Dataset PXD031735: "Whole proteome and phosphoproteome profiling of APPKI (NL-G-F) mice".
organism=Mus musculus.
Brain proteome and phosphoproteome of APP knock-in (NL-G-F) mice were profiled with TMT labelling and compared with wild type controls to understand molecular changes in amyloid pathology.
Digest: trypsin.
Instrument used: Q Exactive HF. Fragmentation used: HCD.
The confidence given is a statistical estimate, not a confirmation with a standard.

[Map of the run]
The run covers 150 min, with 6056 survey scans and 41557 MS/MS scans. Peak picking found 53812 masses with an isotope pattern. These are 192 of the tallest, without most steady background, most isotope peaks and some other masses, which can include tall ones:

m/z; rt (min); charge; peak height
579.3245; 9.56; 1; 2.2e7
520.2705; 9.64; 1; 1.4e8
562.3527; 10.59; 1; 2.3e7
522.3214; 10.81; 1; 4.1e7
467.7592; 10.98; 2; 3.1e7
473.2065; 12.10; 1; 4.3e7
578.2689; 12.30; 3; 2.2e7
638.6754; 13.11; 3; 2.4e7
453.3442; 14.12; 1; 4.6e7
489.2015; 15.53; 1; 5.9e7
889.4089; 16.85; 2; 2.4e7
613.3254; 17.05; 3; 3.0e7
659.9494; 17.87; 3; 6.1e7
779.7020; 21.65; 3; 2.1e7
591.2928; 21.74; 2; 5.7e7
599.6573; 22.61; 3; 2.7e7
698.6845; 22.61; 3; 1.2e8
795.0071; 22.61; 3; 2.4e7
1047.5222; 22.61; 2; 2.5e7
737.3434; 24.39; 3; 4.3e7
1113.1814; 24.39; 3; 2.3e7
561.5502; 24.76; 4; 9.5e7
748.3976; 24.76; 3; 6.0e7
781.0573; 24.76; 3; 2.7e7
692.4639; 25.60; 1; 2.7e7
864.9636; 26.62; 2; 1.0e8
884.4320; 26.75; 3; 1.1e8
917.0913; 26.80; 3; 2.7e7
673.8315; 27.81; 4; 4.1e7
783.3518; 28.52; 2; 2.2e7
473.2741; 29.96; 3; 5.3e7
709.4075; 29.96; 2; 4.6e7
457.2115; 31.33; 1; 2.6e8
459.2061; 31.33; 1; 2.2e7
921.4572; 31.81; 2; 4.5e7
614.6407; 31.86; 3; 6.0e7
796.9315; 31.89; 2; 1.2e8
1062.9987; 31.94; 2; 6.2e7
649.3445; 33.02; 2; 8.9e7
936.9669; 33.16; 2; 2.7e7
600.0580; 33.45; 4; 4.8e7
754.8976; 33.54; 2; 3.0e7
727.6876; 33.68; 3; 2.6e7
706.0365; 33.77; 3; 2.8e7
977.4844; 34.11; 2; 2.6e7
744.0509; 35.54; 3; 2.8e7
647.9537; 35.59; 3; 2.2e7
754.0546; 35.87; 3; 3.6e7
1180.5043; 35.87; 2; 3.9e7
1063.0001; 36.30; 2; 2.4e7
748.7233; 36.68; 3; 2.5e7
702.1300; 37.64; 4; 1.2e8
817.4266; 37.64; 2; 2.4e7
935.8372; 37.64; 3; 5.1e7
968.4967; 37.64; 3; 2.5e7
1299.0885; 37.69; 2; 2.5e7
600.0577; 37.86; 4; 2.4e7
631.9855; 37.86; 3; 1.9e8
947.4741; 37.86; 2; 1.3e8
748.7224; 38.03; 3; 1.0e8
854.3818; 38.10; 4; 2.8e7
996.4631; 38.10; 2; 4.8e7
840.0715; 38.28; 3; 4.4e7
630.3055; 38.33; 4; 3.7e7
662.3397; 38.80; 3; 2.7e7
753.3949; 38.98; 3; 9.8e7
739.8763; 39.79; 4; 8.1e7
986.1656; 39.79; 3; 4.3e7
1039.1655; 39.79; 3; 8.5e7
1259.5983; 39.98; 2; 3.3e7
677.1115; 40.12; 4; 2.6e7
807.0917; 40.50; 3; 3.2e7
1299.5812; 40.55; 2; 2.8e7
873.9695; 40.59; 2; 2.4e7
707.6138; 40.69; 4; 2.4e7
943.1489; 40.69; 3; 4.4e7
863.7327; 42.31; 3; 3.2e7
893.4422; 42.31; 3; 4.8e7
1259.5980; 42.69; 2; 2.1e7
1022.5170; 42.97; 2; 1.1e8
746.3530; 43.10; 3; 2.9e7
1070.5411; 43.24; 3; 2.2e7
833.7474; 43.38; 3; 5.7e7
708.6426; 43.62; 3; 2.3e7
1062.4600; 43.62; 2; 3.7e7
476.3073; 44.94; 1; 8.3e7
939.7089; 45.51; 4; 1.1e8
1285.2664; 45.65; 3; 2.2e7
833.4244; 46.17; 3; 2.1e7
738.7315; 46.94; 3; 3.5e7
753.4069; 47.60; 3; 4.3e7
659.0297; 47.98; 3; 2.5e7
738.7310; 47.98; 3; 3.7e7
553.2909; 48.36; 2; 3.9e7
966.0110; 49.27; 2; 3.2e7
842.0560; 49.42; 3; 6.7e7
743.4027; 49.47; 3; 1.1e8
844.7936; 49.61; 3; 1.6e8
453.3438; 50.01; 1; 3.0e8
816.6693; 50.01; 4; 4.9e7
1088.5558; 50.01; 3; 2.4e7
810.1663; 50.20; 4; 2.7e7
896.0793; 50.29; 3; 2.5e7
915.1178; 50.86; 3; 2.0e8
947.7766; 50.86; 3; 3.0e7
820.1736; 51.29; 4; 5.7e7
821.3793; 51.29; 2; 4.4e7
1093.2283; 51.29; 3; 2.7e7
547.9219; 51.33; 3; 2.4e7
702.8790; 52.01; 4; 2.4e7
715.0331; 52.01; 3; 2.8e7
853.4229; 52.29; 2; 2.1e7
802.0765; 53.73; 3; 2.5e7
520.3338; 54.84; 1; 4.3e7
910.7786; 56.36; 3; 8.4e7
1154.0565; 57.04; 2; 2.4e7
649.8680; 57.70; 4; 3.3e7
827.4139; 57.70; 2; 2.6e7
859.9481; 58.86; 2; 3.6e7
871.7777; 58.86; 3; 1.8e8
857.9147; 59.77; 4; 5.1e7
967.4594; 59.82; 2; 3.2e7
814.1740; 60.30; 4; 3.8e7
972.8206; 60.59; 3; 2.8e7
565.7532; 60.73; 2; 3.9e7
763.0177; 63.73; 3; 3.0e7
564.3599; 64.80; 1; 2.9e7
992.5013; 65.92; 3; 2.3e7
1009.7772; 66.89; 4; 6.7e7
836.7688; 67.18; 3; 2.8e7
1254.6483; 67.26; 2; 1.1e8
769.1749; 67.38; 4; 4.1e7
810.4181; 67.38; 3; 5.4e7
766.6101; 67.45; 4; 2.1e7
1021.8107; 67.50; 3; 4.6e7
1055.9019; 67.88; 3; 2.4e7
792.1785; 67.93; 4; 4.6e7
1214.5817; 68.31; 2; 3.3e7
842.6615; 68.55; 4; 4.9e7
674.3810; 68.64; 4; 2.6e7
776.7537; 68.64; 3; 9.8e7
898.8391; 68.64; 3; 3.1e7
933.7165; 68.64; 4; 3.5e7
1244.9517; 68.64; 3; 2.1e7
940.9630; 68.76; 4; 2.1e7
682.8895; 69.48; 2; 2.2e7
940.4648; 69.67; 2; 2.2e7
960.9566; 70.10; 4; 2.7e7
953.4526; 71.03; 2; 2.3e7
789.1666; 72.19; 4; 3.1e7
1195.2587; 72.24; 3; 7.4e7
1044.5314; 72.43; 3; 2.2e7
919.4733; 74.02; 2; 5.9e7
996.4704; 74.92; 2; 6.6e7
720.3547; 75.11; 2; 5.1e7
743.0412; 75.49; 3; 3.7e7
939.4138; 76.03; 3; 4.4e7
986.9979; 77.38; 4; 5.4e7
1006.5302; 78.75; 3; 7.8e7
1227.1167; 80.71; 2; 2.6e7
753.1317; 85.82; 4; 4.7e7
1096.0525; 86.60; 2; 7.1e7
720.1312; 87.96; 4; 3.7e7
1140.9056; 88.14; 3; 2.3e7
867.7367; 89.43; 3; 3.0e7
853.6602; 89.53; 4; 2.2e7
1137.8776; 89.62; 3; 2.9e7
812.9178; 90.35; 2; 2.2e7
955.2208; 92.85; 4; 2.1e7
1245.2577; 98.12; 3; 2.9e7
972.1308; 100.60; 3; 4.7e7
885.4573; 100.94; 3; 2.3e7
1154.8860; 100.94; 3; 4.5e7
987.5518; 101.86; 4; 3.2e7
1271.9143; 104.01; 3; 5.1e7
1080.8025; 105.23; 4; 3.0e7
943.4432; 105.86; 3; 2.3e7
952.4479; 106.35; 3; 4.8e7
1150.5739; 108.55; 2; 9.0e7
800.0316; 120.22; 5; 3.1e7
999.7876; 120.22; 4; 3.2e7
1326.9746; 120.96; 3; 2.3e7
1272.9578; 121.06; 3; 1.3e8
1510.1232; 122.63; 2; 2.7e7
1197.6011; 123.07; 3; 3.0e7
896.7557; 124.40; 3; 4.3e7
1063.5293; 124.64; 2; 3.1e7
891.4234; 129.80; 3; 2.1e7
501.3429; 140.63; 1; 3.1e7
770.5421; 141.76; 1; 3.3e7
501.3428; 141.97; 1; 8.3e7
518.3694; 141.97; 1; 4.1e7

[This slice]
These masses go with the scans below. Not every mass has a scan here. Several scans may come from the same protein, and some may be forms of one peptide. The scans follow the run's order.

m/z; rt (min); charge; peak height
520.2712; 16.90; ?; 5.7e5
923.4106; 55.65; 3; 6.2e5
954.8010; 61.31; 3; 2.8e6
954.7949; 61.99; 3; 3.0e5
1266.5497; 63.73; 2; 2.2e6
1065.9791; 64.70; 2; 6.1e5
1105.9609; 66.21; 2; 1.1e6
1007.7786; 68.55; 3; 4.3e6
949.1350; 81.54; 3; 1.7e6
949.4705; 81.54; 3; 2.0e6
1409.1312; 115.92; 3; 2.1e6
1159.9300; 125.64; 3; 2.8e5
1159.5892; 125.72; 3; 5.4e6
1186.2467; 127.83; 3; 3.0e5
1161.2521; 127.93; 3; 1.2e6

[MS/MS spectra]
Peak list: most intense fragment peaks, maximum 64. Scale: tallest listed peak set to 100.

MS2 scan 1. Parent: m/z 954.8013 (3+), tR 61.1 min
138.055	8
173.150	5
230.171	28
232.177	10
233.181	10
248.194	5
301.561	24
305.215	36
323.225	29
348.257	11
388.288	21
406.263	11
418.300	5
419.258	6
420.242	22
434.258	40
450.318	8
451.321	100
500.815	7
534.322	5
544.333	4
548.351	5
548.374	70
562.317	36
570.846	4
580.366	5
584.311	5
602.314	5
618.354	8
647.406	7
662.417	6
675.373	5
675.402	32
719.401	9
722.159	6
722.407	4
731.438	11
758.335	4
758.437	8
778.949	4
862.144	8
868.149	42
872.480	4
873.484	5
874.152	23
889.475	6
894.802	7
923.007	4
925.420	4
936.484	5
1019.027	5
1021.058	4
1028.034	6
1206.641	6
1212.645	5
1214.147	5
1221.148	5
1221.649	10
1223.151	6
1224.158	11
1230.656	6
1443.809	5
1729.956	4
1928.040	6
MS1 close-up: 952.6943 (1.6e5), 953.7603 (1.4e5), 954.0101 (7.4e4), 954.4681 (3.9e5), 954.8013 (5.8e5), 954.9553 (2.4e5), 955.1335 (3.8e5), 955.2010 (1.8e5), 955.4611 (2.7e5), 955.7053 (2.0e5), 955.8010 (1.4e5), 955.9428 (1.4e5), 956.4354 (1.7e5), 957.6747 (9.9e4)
Top candidate: [+304.2071]-EQLM[+15.9949]NS[+79.9663]SLGSGTASLRS[+79.9663]NPK[+304.2071] isolated at M+1
Confidence: speculative
Runners-up: [+304.2071]-EQLM[+15.9949]NSS[+79.9663]LGSGTASLRS[+79.9663]NPK[+304.2071] isolated at M+1 (speculative); [+304.2071]-EQLM[+15.9949]NSSLGSGTAS[+79.9663]LRS[+79.9663]NPK[+304.2071] isolated at M+1 (speculative); [+304.2071]-EQLM[+15.9949]NSSLGSGT[+79.9663]ASLRS[+79.9663]NPK[+304.2071] isolated at M+1 (speculative)
Source protein: Disks large homolog 4 (Dlg4, Q62108), if the peptide is right
Fragment assignments under the best match: 451.321 y1 | 548.374 y2 | 662.417 y3 | 434.258 b1 | 562.317 b2 | 675.402 b3 | 936.484 b5 | 731.438 y4-98 | 500.815 y6-98^2 | 544.333 y7-98^2 | 584.311 y7-18^2 | 758.437 b4-64 | 872.480 b5-64 | 406.263 a1 | 534.322 a2 | 647.406 a3 | 305.215 tag ion | 873.484 b5-64+i

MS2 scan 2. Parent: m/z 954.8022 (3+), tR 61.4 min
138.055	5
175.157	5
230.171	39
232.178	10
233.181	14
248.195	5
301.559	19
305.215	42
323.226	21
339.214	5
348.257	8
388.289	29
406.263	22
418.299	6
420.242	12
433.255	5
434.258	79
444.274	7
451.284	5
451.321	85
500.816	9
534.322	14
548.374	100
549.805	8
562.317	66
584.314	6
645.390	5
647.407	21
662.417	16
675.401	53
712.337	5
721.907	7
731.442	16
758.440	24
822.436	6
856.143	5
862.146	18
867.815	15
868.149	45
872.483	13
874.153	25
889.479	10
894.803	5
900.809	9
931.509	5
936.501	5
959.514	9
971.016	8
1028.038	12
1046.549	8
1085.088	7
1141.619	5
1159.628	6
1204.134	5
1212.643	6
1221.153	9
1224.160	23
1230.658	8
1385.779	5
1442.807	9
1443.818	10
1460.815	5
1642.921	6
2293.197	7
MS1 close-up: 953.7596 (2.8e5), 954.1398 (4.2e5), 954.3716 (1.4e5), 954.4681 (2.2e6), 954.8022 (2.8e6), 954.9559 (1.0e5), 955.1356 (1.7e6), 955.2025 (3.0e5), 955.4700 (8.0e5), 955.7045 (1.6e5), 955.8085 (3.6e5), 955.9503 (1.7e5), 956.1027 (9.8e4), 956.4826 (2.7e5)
Top candidate: [+304.2071]-EQLM[+15.9949]NSSLGSGTAS[+79.9663]LRS[+79.9663]NPK[+304.2071] isolated at M+1
Confidence: tentative
Runners-up: [+304.2071]-EQLM[+15.9949]NS[+79.9663]SLGSGTASLRS[+79.9663]NPK[+304.2071] isolated at M+1 (speculative); [+304.2071]-EQLM[+15.9949]NSS[+79.9663]LGSGTASLRS[+79.9663]NPK[+304.2071] isolated at M+1 (speculative)
Source protein: Disks large homolog 4 (Dlg4, Q62108)
Fragment assignments under the best match: 451.321 y1 | 548.374 y2 | 662.417 y3 | 549.805 y6^2 | 434.258 b1 | 562.317 b2 | 675.401 b3 | 822.436 b4 | 645.390 y3-17 | 731.442 y4-98 | 444.274 y5-98^2 | 500.816 y6-98^2 | 584.314 y7-98^2 | 758.440 b4-64 | 872.483 b5-64 | 959.514 b6-64 | 1046.549 b7-64 | 1159.628 b8-64 | 406.263 a1 | 534.322 a2 | 647.407 a3 | 305.215 tag ion

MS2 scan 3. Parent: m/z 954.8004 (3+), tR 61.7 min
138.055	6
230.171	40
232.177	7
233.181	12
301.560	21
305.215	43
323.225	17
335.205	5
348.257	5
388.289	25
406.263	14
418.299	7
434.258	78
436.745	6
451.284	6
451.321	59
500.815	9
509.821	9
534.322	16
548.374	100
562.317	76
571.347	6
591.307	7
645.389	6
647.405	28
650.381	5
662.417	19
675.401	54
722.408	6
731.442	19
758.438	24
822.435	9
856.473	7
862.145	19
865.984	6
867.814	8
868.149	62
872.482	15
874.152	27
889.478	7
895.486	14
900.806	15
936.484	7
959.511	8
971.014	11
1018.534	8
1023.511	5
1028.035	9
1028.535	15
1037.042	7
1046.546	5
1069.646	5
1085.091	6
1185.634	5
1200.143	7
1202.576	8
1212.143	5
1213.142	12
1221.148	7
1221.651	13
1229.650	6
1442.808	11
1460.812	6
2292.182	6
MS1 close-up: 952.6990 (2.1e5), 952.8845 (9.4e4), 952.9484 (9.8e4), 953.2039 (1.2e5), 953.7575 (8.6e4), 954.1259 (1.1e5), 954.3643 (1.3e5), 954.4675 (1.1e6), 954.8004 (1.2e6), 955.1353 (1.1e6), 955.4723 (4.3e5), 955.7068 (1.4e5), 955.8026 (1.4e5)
Top candidate: [+304.2071]-EQLM[+15.9949]NSS[+79.9663]LGSGTASLRS[+79.9663]NPK[+304.2071] isolated at M+1
Confidence: fair
Runners-up: [+304.2071]-EQLM[+15.9949]NSS[+79.9663]LGSGTAS[+79.9663]LRSNPK[+304.2071] isolated at M+1 (speculative); [+304.2071]-EQLM[+15.9949]NSSLGSGT[+79.9663]ASLRS[+79.9663]NPK[+304.2071] isolated at M+1 (speculative); [+304.2071]-EQLM[+15.9949]NSSLGS[+79.9663]GTASLRS[+79.9663]NPK[+304.2071] isolated at M+1 (speculative)
Source protein: Disks large homolog 4 (Dlg4, Q62108)
Fragment assignments under the best match: 451.321 y1 | 548.374 y2 | 662.417 y3 | 1185.634 y7 | 434.258 b1 | 562.317 b2 | 675.401 b3 | 822.435 b4 | 936.484 b5 | 1023.511 b6 | 645.389 y3-17 | 731.442 y4-98 | 500.815 y6-98^2 | 1460.812 y12-98 | 758.438 b4-64 | 872.482 b5-64 | 959.511 b6-64 | 406.263 a1 | 534.322 a2 | 647.405 a3 | 305.215 tag ion

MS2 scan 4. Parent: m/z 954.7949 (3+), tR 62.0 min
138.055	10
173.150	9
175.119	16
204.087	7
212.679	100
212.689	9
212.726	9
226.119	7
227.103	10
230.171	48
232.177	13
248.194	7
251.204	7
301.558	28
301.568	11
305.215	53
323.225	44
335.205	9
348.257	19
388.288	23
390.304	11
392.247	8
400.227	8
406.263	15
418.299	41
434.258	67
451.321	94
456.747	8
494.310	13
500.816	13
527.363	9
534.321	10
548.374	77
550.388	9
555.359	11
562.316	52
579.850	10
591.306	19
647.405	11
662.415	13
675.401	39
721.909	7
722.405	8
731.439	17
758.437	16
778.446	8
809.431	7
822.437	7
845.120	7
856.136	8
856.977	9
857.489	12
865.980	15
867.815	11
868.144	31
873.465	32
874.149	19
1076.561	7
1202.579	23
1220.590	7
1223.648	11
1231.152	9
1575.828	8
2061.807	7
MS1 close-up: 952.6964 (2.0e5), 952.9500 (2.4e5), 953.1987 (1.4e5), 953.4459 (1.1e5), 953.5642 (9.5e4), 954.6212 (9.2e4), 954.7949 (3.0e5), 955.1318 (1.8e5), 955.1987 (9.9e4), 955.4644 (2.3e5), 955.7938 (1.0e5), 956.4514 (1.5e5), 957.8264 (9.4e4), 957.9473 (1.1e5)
Top candidate: [+304.2071]-EQLM[+15.9949]NS[+79.9663]SLGSGTASLRS[+79.9663]NPK[+304.2071] isolated at M+1
Confidence: tentative
Runners-up: [+304.2071]-EQLM[+15.9949]NSS[+79.9663]LGSGTASLRS[+79.9663]NPK[+304.2071] isolated at M+1 (speculative); [+304.2071]-EQLM[+15.9949]NSSLGSGT[+79.9663]ASLRS[+79.9663]NPK[+304.2071] isolated at M+1 (speculative); [+304.2071]-EQLM[+15.9949]NSSLGS[+79.9663]GTASLRS[+79.9663]NPK[+304.2071] isolated at M+1 (speculative)
Source protein: Disks large homolog 4 (Dlg4, Q62108), if the peptide is right
Fragment assignments under the best match: 451.321 y1 | 548.374 y2 | 662.415 y3 | 434.258 b1 | 562.316 b2 | 675.401 b3 | 822.437 b4 | 731.439 y4-98 | 500.816 y6-98^2 | 579.850 y8-98^2 | 758.437 b4-64 | 406.263 a1 | 534.321 a2 | 647.405 a3 | 305.215 tag ion

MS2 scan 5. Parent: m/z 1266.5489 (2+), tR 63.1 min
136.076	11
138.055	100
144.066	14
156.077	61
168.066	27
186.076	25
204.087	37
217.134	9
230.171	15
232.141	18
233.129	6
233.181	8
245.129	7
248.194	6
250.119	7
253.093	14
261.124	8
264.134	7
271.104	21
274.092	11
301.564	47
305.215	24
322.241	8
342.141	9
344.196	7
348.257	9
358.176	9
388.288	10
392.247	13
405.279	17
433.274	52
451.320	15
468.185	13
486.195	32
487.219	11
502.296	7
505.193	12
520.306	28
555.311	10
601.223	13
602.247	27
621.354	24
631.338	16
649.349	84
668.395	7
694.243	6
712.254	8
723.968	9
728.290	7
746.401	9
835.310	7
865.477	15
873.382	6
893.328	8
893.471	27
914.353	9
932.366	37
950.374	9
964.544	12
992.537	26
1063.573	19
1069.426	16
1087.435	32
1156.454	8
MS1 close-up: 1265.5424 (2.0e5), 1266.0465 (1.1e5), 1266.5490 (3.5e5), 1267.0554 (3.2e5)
Top candidate: [+304.2071]-QSEPFVASQS[+79.9663]PPYEDGSADH
Confidence: good
Runners-up: [+304.2071]-QSEPFVAS[+79.9663]QSPPYEDGSADH (speculative)
Source protein: Potassium channel subfamily K member 1 (Kcnk1, O08581)
Fragment assignments under the best match: 156.077 y1 | 271.104 y2 | 342.141 y3 | 486.195 y5 | 601.223 y6 | 893.328 y8 | 1087.435 y10 | 433.274 b1 | 520.306 b2 | 649.349 b3 | 746.401 b4 | 893.471 b5 | 992.537 b6 | 1063.573 b7 | 253.093 y2-18 | 468.185 y5-18 | 712.254 y7-18 | 1069.426 y10-18 | 1156.454 y11-98 | 502.296 b2-18 | 631.338 b3-18 | 405.279 a1 | 621.354 a3 | 865.477 a5 | 964.544 a6 | 217.134 int PF-28 | 233.129 int PY-28 | 245.129 int PF | 261.124 int PY | 344.196 int PFV | 358.176 int PPY | 487.219 int PPYE | 505.193 int PYED | 602.247 int PPYED | 136.076 imm Y | 305.215 tag ion

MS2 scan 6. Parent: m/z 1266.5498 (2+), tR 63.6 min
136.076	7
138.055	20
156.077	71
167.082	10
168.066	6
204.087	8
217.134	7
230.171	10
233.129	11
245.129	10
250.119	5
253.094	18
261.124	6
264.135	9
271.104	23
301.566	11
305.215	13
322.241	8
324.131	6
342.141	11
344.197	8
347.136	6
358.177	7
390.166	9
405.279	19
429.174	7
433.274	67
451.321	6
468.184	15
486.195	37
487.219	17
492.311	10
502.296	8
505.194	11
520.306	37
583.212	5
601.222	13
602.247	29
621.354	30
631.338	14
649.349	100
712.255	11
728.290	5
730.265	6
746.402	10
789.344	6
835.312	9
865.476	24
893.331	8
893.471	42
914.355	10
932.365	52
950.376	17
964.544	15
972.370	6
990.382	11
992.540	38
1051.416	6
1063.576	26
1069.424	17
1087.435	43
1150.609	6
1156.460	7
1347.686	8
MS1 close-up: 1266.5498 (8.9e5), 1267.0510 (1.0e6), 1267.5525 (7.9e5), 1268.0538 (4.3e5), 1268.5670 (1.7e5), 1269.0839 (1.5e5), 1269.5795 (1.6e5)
Same precursor as scan 5. Recurring here: scan 5's b7, y1, y2, y3, y5, y6, y8 and y10.
Top candidate: [+304.2071]-QSEPFVASQS[+79.9663]PPYEDGSADH
Confidence: firm
Source protein: Potassium channel subfamily K member 1 (Kcnk1, O08581)
Fragment assignments: 156.077 y1 | 271.104 y2 | 342.141 y3 | 429.174 y4 | 486.195 y5 | 601.222 y6 | 730.265 y7 | 893.331 y8 | 990.382 y9 | 1087.435 y10 | 433.274 b1 | 520.306 b2 | 649.349 b3 | 746.402 b4 | 893.471 b5 | 992.540 b6 | 1063.576 b7 | 1150.609 b8 | 253.094 y2-18 | 324.131 y3-18 | 468.184 y5-18 | 583.212 y6-18 | 712.255 y7-18 | 972.370 y9-18 | 1069.424 y10-18 | 1156.460 y11-98 | 502.296 b2-18 | 631.338 b3-18 | 1347.686 b10-98 | 405.279 a1 | 492.311 a2 | 621.354 a3 | 865.476 a5 | 964.544 a6 | 217.134 int PF-28 | 233.129 int PY-28 | 245.129 int PF | 261.124 int PY | 344.197 int PFV | 358.177 int PPY | 390.166 int PYE | 487.219 int PPYE | 505.194 int PYED | 602.247 int PPYED | 136.076 imm Y | 305.215 tag ion

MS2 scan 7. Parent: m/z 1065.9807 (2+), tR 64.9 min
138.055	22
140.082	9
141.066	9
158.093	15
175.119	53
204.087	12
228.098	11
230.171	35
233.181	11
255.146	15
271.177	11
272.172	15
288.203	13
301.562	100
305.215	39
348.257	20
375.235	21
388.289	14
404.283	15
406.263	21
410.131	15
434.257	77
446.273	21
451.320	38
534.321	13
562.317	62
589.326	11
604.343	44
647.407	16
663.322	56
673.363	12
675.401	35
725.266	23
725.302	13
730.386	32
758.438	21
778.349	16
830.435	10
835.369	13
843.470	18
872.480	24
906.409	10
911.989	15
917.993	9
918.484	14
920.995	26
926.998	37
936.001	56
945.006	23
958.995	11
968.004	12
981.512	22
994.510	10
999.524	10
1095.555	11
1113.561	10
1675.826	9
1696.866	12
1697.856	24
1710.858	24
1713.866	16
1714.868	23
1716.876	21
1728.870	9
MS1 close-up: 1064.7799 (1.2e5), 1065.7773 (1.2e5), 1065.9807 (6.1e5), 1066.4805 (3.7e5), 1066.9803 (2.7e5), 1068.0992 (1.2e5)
Top candidate: [+304.2071]-EQLM[+15.9949]NS[+79.9663]SLGS[+79.9663]GTASLR
Confidence: tentative
Runners-up: [+304.2071]-EQLM[+15.9949]NSS[+79.9663]LGS[+79.9663]GTASLR (tentative)
Source protein: Disks large homolog 4 (Dlg4, Q62108)
Fragment assignments under the best match: 175.119 y1 | 288.203 y2 | 375.235 y3 | 446.273 y4 | 604.343 y6 | 434.257 b1 | 562.317 b2 | 675.401 b3 | 158.093 y1-17 | 271.177 y2-17 | 673.363 y7-98 | 730.386 y8-98 | 843.470 y9-98 | 758.438 b4-64 | 872.480 b5-64 | 406.263 a1 | 534.321 a2 | 647.407 a3 | 305.215 tag ion

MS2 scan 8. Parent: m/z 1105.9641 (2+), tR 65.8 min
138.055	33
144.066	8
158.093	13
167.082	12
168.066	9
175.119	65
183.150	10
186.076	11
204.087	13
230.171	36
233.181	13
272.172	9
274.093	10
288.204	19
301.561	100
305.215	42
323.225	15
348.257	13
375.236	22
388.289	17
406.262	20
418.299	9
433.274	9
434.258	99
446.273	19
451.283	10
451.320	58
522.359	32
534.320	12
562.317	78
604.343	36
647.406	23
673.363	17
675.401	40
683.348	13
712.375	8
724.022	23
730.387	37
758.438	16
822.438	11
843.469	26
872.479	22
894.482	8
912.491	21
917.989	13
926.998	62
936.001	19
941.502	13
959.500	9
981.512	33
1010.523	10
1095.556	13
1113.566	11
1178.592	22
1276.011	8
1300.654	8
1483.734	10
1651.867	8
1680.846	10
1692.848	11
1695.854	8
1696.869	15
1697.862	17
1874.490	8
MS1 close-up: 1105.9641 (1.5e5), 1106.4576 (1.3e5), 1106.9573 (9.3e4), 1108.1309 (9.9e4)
Top candidate: [+304.2071]-EQLM[+15.9949]NS[+79.9663]S[+79.9663]LGS[+79.9663]GTASLR
Confidence: good
Runners-up: [+304.2071]-EQLM[+15.9949]NS[+79.9663]S[+79.9663]LGSGT[+79.9663]ASLR (speculative)
Source protein: Disks large homolog 4 (Dlg4, Q62108)
Fragment assignments under the best match: 175.119 y1 | 288.204 y2 | 375.236 y3 | 446.273 y4 | 604.343 y6 | 434.258 b1 | 562.317 b2 | 675.401 b3 | 822.438 b4 | 158.093 y1-17 | 673.363 y7-98 | 730.387 y8-98 | 843.469 y9-98 | 758.438 b4-64 | 872.479 b5-64 | 406.262 a1 | 534.320 a2 | 647.406 a3 | 305.215 tag ion

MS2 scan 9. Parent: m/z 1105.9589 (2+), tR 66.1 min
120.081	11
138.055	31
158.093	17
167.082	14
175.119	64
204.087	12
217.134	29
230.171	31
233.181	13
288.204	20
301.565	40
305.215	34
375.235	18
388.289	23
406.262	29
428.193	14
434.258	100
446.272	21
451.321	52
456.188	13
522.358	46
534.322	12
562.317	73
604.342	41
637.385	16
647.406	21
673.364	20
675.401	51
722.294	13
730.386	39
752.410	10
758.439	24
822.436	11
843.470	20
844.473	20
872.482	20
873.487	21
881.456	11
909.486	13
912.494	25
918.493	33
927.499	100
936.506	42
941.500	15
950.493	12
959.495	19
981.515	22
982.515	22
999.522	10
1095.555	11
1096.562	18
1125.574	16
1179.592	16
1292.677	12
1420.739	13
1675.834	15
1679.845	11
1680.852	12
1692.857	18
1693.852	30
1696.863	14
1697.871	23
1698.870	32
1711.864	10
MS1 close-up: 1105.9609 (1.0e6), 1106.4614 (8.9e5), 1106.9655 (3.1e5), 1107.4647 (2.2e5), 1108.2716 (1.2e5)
The same precursor as scan 8 and at about the same time. Recurring here: scan 8's b2, b3, b4, y1, y2, y3, y4 and y6.
Top candidate: [+304.2071]-EQLM[+15.9949]NS[+79.9663]S[+79.9663]LGS[+79.9663]GTASLR
Confidence: good
Runners-up: [+304.2071]-EQLM[+15.9949]NS[+79.9663]S[+79.9663]LGSGT[+79.9663]ASLR (speculative)
Source protein: Disks large homolog 4 (Dlg4, Q62108)
Fragment assignments under the best match: 175.119 y1 | 288.204 y2 | 375.235 y3 | 446.272 y4 | 604.342 y6 | 434.258 b1 | 562.317 b2 | 675.401 b3 | 822.436 b4 | 158.093 y1-17 | 673.364 y7-98 | 730.386 y8-98 | 843.470 y9-98 | 758.439 b4-64 | 872.482 b5-64 | 406.262 a1 | 534.322 a2 | 647.406 a3 | 305.215 tag ion | 844.473 y9-98+i | 873.487 b5-64+i

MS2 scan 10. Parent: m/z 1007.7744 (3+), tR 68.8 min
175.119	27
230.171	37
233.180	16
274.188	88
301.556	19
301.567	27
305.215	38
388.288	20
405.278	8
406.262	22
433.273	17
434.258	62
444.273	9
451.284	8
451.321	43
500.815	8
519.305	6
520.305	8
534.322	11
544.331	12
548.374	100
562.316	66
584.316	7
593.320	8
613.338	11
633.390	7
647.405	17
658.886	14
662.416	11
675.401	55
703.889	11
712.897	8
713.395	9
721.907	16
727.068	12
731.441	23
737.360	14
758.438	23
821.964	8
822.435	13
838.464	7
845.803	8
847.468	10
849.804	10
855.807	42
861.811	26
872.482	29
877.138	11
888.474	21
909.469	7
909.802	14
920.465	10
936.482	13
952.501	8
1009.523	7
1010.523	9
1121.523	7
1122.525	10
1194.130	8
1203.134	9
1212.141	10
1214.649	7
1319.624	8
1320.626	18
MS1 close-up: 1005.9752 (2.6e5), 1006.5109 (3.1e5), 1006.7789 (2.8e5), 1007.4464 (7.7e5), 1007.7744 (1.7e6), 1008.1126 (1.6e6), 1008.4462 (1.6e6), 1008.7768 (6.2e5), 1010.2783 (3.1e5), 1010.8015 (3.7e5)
Compared with scan 8, the neutral mass is about 810.39 Da heavier. Recurring here: scan 8's b1, b2, b3 and b4.
Top candidate: [+304.2071]-EQLM[+15.9949]NS[+79.9663]S[+79.9663]LGS[+79.9663]GTASLRS[+79.9663]NPK[+304.2071]
Confidence: fair
Source protein: Disks large homolog 4 (Dlg4, Q62108), if the peptide is right
Fragment assignments: 451.321 y1 | 548.374 y2 | 662.416 y3 | 593.320 y7^2 | 434.258 b1 | 562.316 b2 | 675.401 b3 | 822.435 b4 | 936.482 b5 | 731.441 y4-98 | 444.273 y5-98^2 | 500.815 y6-98^2 | 544.331 y7-98^2 | 584.316 y7-18^2 | 658.886 y10-98^2 | 758.438 b4-64 | 872.482 b5-64 | 406.262 a1 | 534.322 a2 | 647.405 a3 | 305.215 tag ion

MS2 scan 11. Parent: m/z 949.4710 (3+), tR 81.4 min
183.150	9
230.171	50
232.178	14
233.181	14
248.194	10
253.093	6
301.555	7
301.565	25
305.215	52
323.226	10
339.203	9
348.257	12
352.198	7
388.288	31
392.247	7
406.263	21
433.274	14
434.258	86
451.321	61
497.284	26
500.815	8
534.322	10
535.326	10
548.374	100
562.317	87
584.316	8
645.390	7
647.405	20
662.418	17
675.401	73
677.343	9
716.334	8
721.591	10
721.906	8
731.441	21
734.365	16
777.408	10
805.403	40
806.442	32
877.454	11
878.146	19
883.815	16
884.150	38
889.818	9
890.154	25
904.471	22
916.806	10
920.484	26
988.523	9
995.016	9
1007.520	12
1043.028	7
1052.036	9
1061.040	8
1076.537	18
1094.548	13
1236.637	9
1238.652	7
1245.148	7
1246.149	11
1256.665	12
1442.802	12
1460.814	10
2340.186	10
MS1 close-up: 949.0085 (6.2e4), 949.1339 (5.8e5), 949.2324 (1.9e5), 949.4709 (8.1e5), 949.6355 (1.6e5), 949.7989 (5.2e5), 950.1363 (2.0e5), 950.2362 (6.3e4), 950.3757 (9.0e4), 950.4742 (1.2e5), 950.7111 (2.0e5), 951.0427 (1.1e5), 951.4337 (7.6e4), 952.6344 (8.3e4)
Top candidate: [+304.2071]-EQLMNSSLGSGTAS[+79.9663]LRS[+79.9663]NPK[+304.2071] isolated at M+1
Confidence: good
Source protein: Disks large homolog 4 (Dlg4, Q62108)
Fragment assignments: 451.321 y1 | 548.374 y2 | 662.418 y3 | 434.258 b1 | 562.317 b2 | 675.401 b3 | 806.442 b4 | 920.484 b5 | 1007.520 b6 | 1094.548 b7 | 645.390 y3-17 | 731.441 y4-98 | 500.815 y6-98^2 | 584.316 y7-98^2 | 1238.652 y8-98 | 1076.537 b7-18 | 406.263 a1 | 534.322 a2 | 647.405 a3 | 305.215 tag ion | 535.326 a2+i

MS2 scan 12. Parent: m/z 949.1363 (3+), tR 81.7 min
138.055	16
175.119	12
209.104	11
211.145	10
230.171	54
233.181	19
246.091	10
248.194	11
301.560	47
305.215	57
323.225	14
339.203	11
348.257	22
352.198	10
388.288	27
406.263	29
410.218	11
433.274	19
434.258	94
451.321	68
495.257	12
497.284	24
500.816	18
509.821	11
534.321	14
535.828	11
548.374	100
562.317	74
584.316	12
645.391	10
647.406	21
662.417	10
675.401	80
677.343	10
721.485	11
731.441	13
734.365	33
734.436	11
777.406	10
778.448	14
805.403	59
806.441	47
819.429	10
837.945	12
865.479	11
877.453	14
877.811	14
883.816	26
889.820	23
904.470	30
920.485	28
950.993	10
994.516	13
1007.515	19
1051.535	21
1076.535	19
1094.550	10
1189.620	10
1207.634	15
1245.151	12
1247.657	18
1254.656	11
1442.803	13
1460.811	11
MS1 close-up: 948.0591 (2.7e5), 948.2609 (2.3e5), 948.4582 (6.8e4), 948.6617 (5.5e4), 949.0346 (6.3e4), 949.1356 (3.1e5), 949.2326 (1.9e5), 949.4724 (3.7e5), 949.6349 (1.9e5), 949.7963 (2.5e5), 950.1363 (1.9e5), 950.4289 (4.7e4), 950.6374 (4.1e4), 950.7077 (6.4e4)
Against scan 8, the neutral mass is about 634.47 Da heavier. Shared peaks include that scan's b1, b2 and b3.
Top candidate: [+304.2071]-EQLMNSSLGSGTAS[+79.9663]LRS[+79.9663]NPK[+304.2071]
Confidence: good
Source protein: Disks large homolog 4 (Dlg4, Q62108)
Fragment assignments: 451.321 y1 | 548.374 y2 | 662.417 y3 | 434.258 b1 | 562.317 b2 | 675.401 b3 | 806.441 b4 | 920.485 b5 | 1007.515 b6 | 1094.550 b7 | 1207.634 b8 | 645.391 y3-17 | 731.441 y4-98 | 500.816 y6-98^2 | 584.316 y7-98^2 | 1076.535 b7-18 | 1189.620 b8-18 | 406.263 a1 | 534.321 a2 | 647.406 a3 | 778.448 a4 | 246.091 int MN | 305.215 tag ion

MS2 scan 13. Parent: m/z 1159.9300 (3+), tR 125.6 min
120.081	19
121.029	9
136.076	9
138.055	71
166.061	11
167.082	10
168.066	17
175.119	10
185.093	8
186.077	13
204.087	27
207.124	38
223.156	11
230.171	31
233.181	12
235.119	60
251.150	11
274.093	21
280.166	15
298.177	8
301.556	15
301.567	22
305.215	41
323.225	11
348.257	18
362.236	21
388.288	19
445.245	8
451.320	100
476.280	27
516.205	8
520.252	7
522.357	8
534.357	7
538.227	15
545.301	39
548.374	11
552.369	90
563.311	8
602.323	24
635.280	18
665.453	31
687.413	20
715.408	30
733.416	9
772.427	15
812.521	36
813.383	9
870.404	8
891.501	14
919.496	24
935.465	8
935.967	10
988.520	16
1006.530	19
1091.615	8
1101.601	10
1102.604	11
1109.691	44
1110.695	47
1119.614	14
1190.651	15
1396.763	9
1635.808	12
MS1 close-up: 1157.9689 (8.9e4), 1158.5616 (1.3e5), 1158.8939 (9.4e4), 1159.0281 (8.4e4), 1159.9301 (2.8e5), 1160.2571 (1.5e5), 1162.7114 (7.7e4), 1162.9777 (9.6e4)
Top candidate: [+304.2071]-GNS[+79.9663]GLGFSIAGGTDNPHIGDDPSIFITK[+304.2071] isolated at M+2
Confidence: good
Source protein: Disks large homolog 4 (Dlg4, Q62108)
Fragment assignments: 451.320 y1 | 552.369 y2 | 665.453 y3 | 812.521 y4 | 1109.691 y7 | 1396.763 y10 | 362.236 b1 | 476.280 b2 | 813.383 b5 | 870.404 b6 | 534.357 y2-18 | 545.301 b3-98 | 602.323 b4-98 | 715.408 b5-98 | 772.427 b6-98 | 919.496 b7-98 | 1006.530 b8-98 | 1119.614 b9-98 | 1190.651 b10-98 | 167.082 int PS-18 | 185.093 int PS | 207.124 int PH-28 | 223.156 int HI-28 | 235.119 int PH | 251.150 int HI | 280.166 int PSI-18 | 298.177 int PSI | 445.245 int PSIF | 520.252 int PHIGD | 635.280 int PHIGDD | 120.081 imm F | 305.215 tag ion | 1110.695 y7+i

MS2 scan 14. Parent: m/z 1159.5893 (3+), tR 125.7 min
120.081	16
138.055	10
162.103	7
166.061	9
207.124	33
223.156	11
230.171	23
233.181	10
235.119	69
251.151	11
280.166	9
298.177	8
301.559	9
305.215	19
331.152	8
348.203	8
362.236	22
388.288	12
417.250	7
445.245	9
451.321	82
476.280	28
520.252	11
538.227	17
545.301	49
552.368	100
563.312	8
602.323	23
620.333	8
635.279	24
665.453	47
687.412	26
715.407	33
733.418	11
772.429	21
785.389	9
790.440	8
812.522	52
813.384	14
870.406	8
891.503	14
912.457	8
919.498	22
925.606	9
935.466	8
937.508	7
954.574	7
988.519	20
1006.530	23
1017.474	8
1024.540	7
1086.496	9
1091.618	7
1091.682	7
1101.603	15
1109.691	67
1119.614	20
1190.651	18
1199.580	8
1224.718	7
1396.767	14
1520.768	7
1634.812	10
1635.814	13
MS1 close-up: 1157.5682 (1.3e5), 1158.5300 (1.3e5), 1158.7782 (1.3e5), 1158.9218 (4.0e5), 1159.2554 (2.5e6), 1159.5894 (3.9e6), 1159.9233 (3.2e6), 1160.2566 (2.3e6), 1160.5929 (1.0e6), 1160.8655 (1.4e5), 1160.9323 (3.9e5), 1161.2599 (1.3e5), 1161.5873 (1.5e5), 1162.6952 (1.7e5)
Top candidate: [+304.2071]-GNS[+79.9663]GLGFSIAGGTDNPHIGDDPSIFITK[+304.2071] isolated at M+1
Confidence: firm
Source protein: Disks large homolog 4 (Dlg4, Q62108)
Fragment assignments: 451.321 y1 | 552.368 y2 | 665.453 y3 | 812.522 y4 | 925.606 y5 | 1109.691 y7 | 1224.718 y8 | 1396.767 y10 | 362.236 b1 | 476.280 b2 | 813.384 b5 | 870.406 b6 | 1017.474 b7 | 1091.682 y7-18 | 545.301 b3-98 | 602.323 b4-98 | 715.407 b5-98 | 772.429 b6-98 | 919.498 b7-98 | 1006.530 b8-98 | 1086.496 b8-18 | 1119.614 b9-98 | 1199.580 b9-18 | 1190.651 b10-98 | 1520.768 b14-98 | 1634.812 b15-98 | 785.389 a5 | 207.124 int PH-28 | 223.156 int HI-28 | 235.119 int PH | 251.151 int HI | 280.166 int PSI-18 | 298.177 int PSI | 348.203 int PHI | 445.245 int PSIF | 520.252 int PHIGD | 635.279 int PHIGDD | 120.081 imm F | 305.215 tag ion | 1635.814 b15-98+i

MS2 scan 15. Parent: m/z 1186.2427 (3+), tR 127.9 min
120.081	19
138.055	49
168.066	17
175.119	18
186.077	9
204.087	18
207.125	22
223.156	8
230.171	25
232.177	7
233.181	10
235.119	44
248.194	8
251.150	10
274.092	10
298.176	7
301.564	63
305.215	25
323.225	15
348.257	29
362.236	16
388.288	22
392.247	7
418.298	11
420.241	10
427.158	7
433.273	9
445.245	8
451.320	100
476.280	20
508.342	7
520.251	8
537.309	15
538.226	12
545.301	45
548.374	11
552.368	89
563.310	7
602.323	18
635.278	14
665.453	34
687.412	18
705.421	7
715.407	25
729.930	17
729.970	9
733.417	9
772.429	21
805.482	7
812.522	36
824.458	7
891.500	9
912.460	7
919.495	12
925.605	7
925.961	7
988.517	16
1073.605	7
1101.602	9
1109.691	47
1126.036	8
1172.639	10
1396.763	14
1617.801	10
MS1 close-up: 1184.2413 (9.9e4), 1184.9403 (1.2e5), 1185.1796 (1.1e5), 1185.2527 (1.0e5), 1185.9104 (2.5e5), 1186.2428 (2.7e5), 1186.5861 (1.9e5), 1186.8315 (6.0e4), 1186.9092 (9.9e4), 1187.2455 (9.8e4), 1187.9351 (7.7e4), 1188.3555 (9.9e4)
Top candidate: [+304.2071]-GNS[+79.9663]GLGFS[+79.9663]IAGGTDNPHIGDDPSIFITK[+304.2071] isolated at M+1
Confidence: fair
Runners-up: [+304.2071]-GNS[+79.9663]GLGFSIAGGT[+79.9663]DNPHIGDDPSIFITK[+304.2071] isolated at M+1 (speculative)
Source protein: Disks large homolog 4 (Dlg4, Q62108)
Fragment assignments under the best match: 451.320 y1 | 552.368 y2 | 665.453 y3 | 812.522 y4 | 925.605 y5 | 1109.691 y7 | 1396.763 y10 | 362.236 b1 | 476.280 b2 | 545.301 b3-98 | 602.323 b4-98 | 715.407 b5-98 | 772.429 b6-98 | 919.495 b7-98 | 207.125 int PH-28 | 223.156 int HI-28 | 235.119 int PH | 251.150 int HI | 298.176 int PSI | 445.245 int PSIF | 520.251 int PHIGD | 635.278 int PHIGDD | 120.081 imm F | 305.215 tag ion

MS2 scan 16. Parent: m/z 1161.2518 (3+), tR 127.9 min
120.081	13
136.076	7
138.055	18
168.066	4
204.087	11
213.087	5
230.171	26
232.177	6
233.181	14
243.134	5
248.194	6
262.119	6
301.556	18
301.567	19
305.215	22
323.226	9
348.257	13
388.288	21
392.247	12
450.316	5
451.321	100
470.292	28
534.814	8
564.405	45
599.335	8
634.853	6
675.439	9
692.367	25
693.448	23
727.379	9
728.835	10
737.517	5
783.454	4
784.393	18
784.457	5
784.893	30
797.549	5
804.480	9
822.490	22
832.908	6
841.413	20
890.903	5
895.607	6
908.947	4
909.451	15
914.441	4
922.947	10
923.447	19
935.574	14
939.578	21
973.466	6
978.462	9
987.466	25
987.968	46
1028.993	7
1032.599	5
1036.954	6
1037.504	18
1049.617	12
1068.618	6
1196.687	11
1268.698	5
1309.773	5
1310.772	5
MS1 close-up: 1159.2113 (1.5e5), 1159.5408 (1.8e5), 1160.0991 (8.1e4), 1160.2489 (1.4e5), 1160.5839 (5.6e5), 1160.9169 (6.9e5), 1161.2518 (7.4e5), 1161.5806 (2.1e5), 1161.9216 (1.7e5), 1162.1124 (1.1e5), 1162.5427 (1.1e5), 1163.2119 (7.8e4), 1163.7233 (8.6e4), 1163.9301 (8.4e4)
Top candidate: [+304.2071]-SK[+304.2071]DEEADS[+79.9663]DNYEVLFNLEELK[+304.2071] isolated at M+2
Confidence: good
Fragment assignments: 451.321 y1 | 564.405 y2 | 693.448 y3 | 822.490 y4 | 935.574 y5 | 1049.617 y6 | 1196.687 y7 | 1309.773 y8 | 392.247 b1 | 939.578 b3 | 470.292 b3^2 | 1068.618 b4 | 534.814 b4^2 | 599.335 b5^2 | 1268.698 b6 | 634.853 b6^2 | 692.367 b7^2 | 675.439 y3-18 | 804.480 y4-18 | 1032.599 y6-17 | 784.393 b9-98^2 | 841.413 b10-98^2 | 922.947 b11-98^2 | 987.466 b12-98^2 | 243.134 int LE | 262.119 int FN | 120.081 imm F | 136.076 imm Y | 305.215 tag ion | 784.893 b9-98^2+i | 923.447 b11-98^2+i | 987.968 b12-98^2+i | 1310.772 y8+i

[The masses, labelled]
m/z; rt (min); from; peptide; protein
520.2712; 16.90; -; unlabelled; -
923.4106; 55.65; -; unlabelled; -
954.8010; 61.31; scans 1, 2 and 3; [+304.2071]-EQLM[+15.9949]NSS[+79.9663]LGSGTASLRS[+79.9663]NPK[+304.2071] isolated at M+1 (site uncertain); Dlg4
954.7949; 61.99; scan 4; [+304.2071]-EQLM[+15.9949]NS[+79.9663]SLGSGTASLRS[+79.9663]NPK[+304.2071] isolated at M+1 (only a guess); Dlg4, if the peptide is right
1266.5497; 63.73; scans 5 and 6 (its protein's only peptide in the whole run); [+304.2071]-QSEPFVASQS[+79.9663]PPYEDGSADH; Kcnk1 (rests on one peptide)
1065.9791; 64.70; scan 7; [+304.2071]-EQLM[+15.9949]NS[+79.9663]SLGS[+79.9663]GTASLR (site uncertain); Dlg4
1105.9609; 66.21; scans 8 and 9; [+304.2071]-EQLM[+15.9949]NS[+79.9663]S[+79.9663]LGS[+79.9663]GTASLR (site uncertain); Dlg4
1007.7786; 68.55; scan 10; [+304.2071]-EQLM[+15.9949]NS[+79.9663]S[+79.9663]LGS[+79.9663]GTASLRS[+79.9663]NPK[+304.2071] (uncertain); Dlg4, if the peptide is right
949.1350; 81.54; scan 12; [+304.2071]-EQLMNSSLGSGTAS[+79.9663]LRS[+79.9663]NPK[+304.2071]; Dlg4
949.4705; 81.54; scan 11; [+304.2071]-EQLMNSSLGSGTAS[+79.9663]LRS[+79.9663]NPK[+304.2071] isolated at M+1; Dlg4
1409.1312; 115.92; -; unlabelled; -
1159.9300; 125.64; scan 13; [+304.2071]-GNS[+79.9663]GLGFSIAGGTDNPHIGDDPSIFITK[+304.2071] isolated at M+2; Dlg4
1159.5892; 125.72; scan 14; [+304.2071]-GNS[+79.9663]GLGFSIAGGTDNPHIGDDPSIFITK[+304.2071] isolated at M+1; Dlg4
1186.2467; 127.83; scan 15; [+304.2071]-GNS[+79.9663]GLGFS[+79.9663]IAGGTDNPHIGDDPSIFITK[+304.2071] isolated at M+1 (site uncertain); Dlg4
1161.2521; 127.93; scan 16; [+304.2071]-SK[+304.2071]DEEADS[+79.9663]DNYEVLFNLEELK[+304.2071] isolated at M+2; -

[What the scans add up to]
- Scans 2, 3, 7, 8, 9, 11, 12, 13, 14 and 15: 3 peptides of Disks large homolog 4 (Dlg4, Q62108). These scans cover residues 71-98 and 409-428 of its 724 residues. Scans 1, 4 and 10 may belong here too.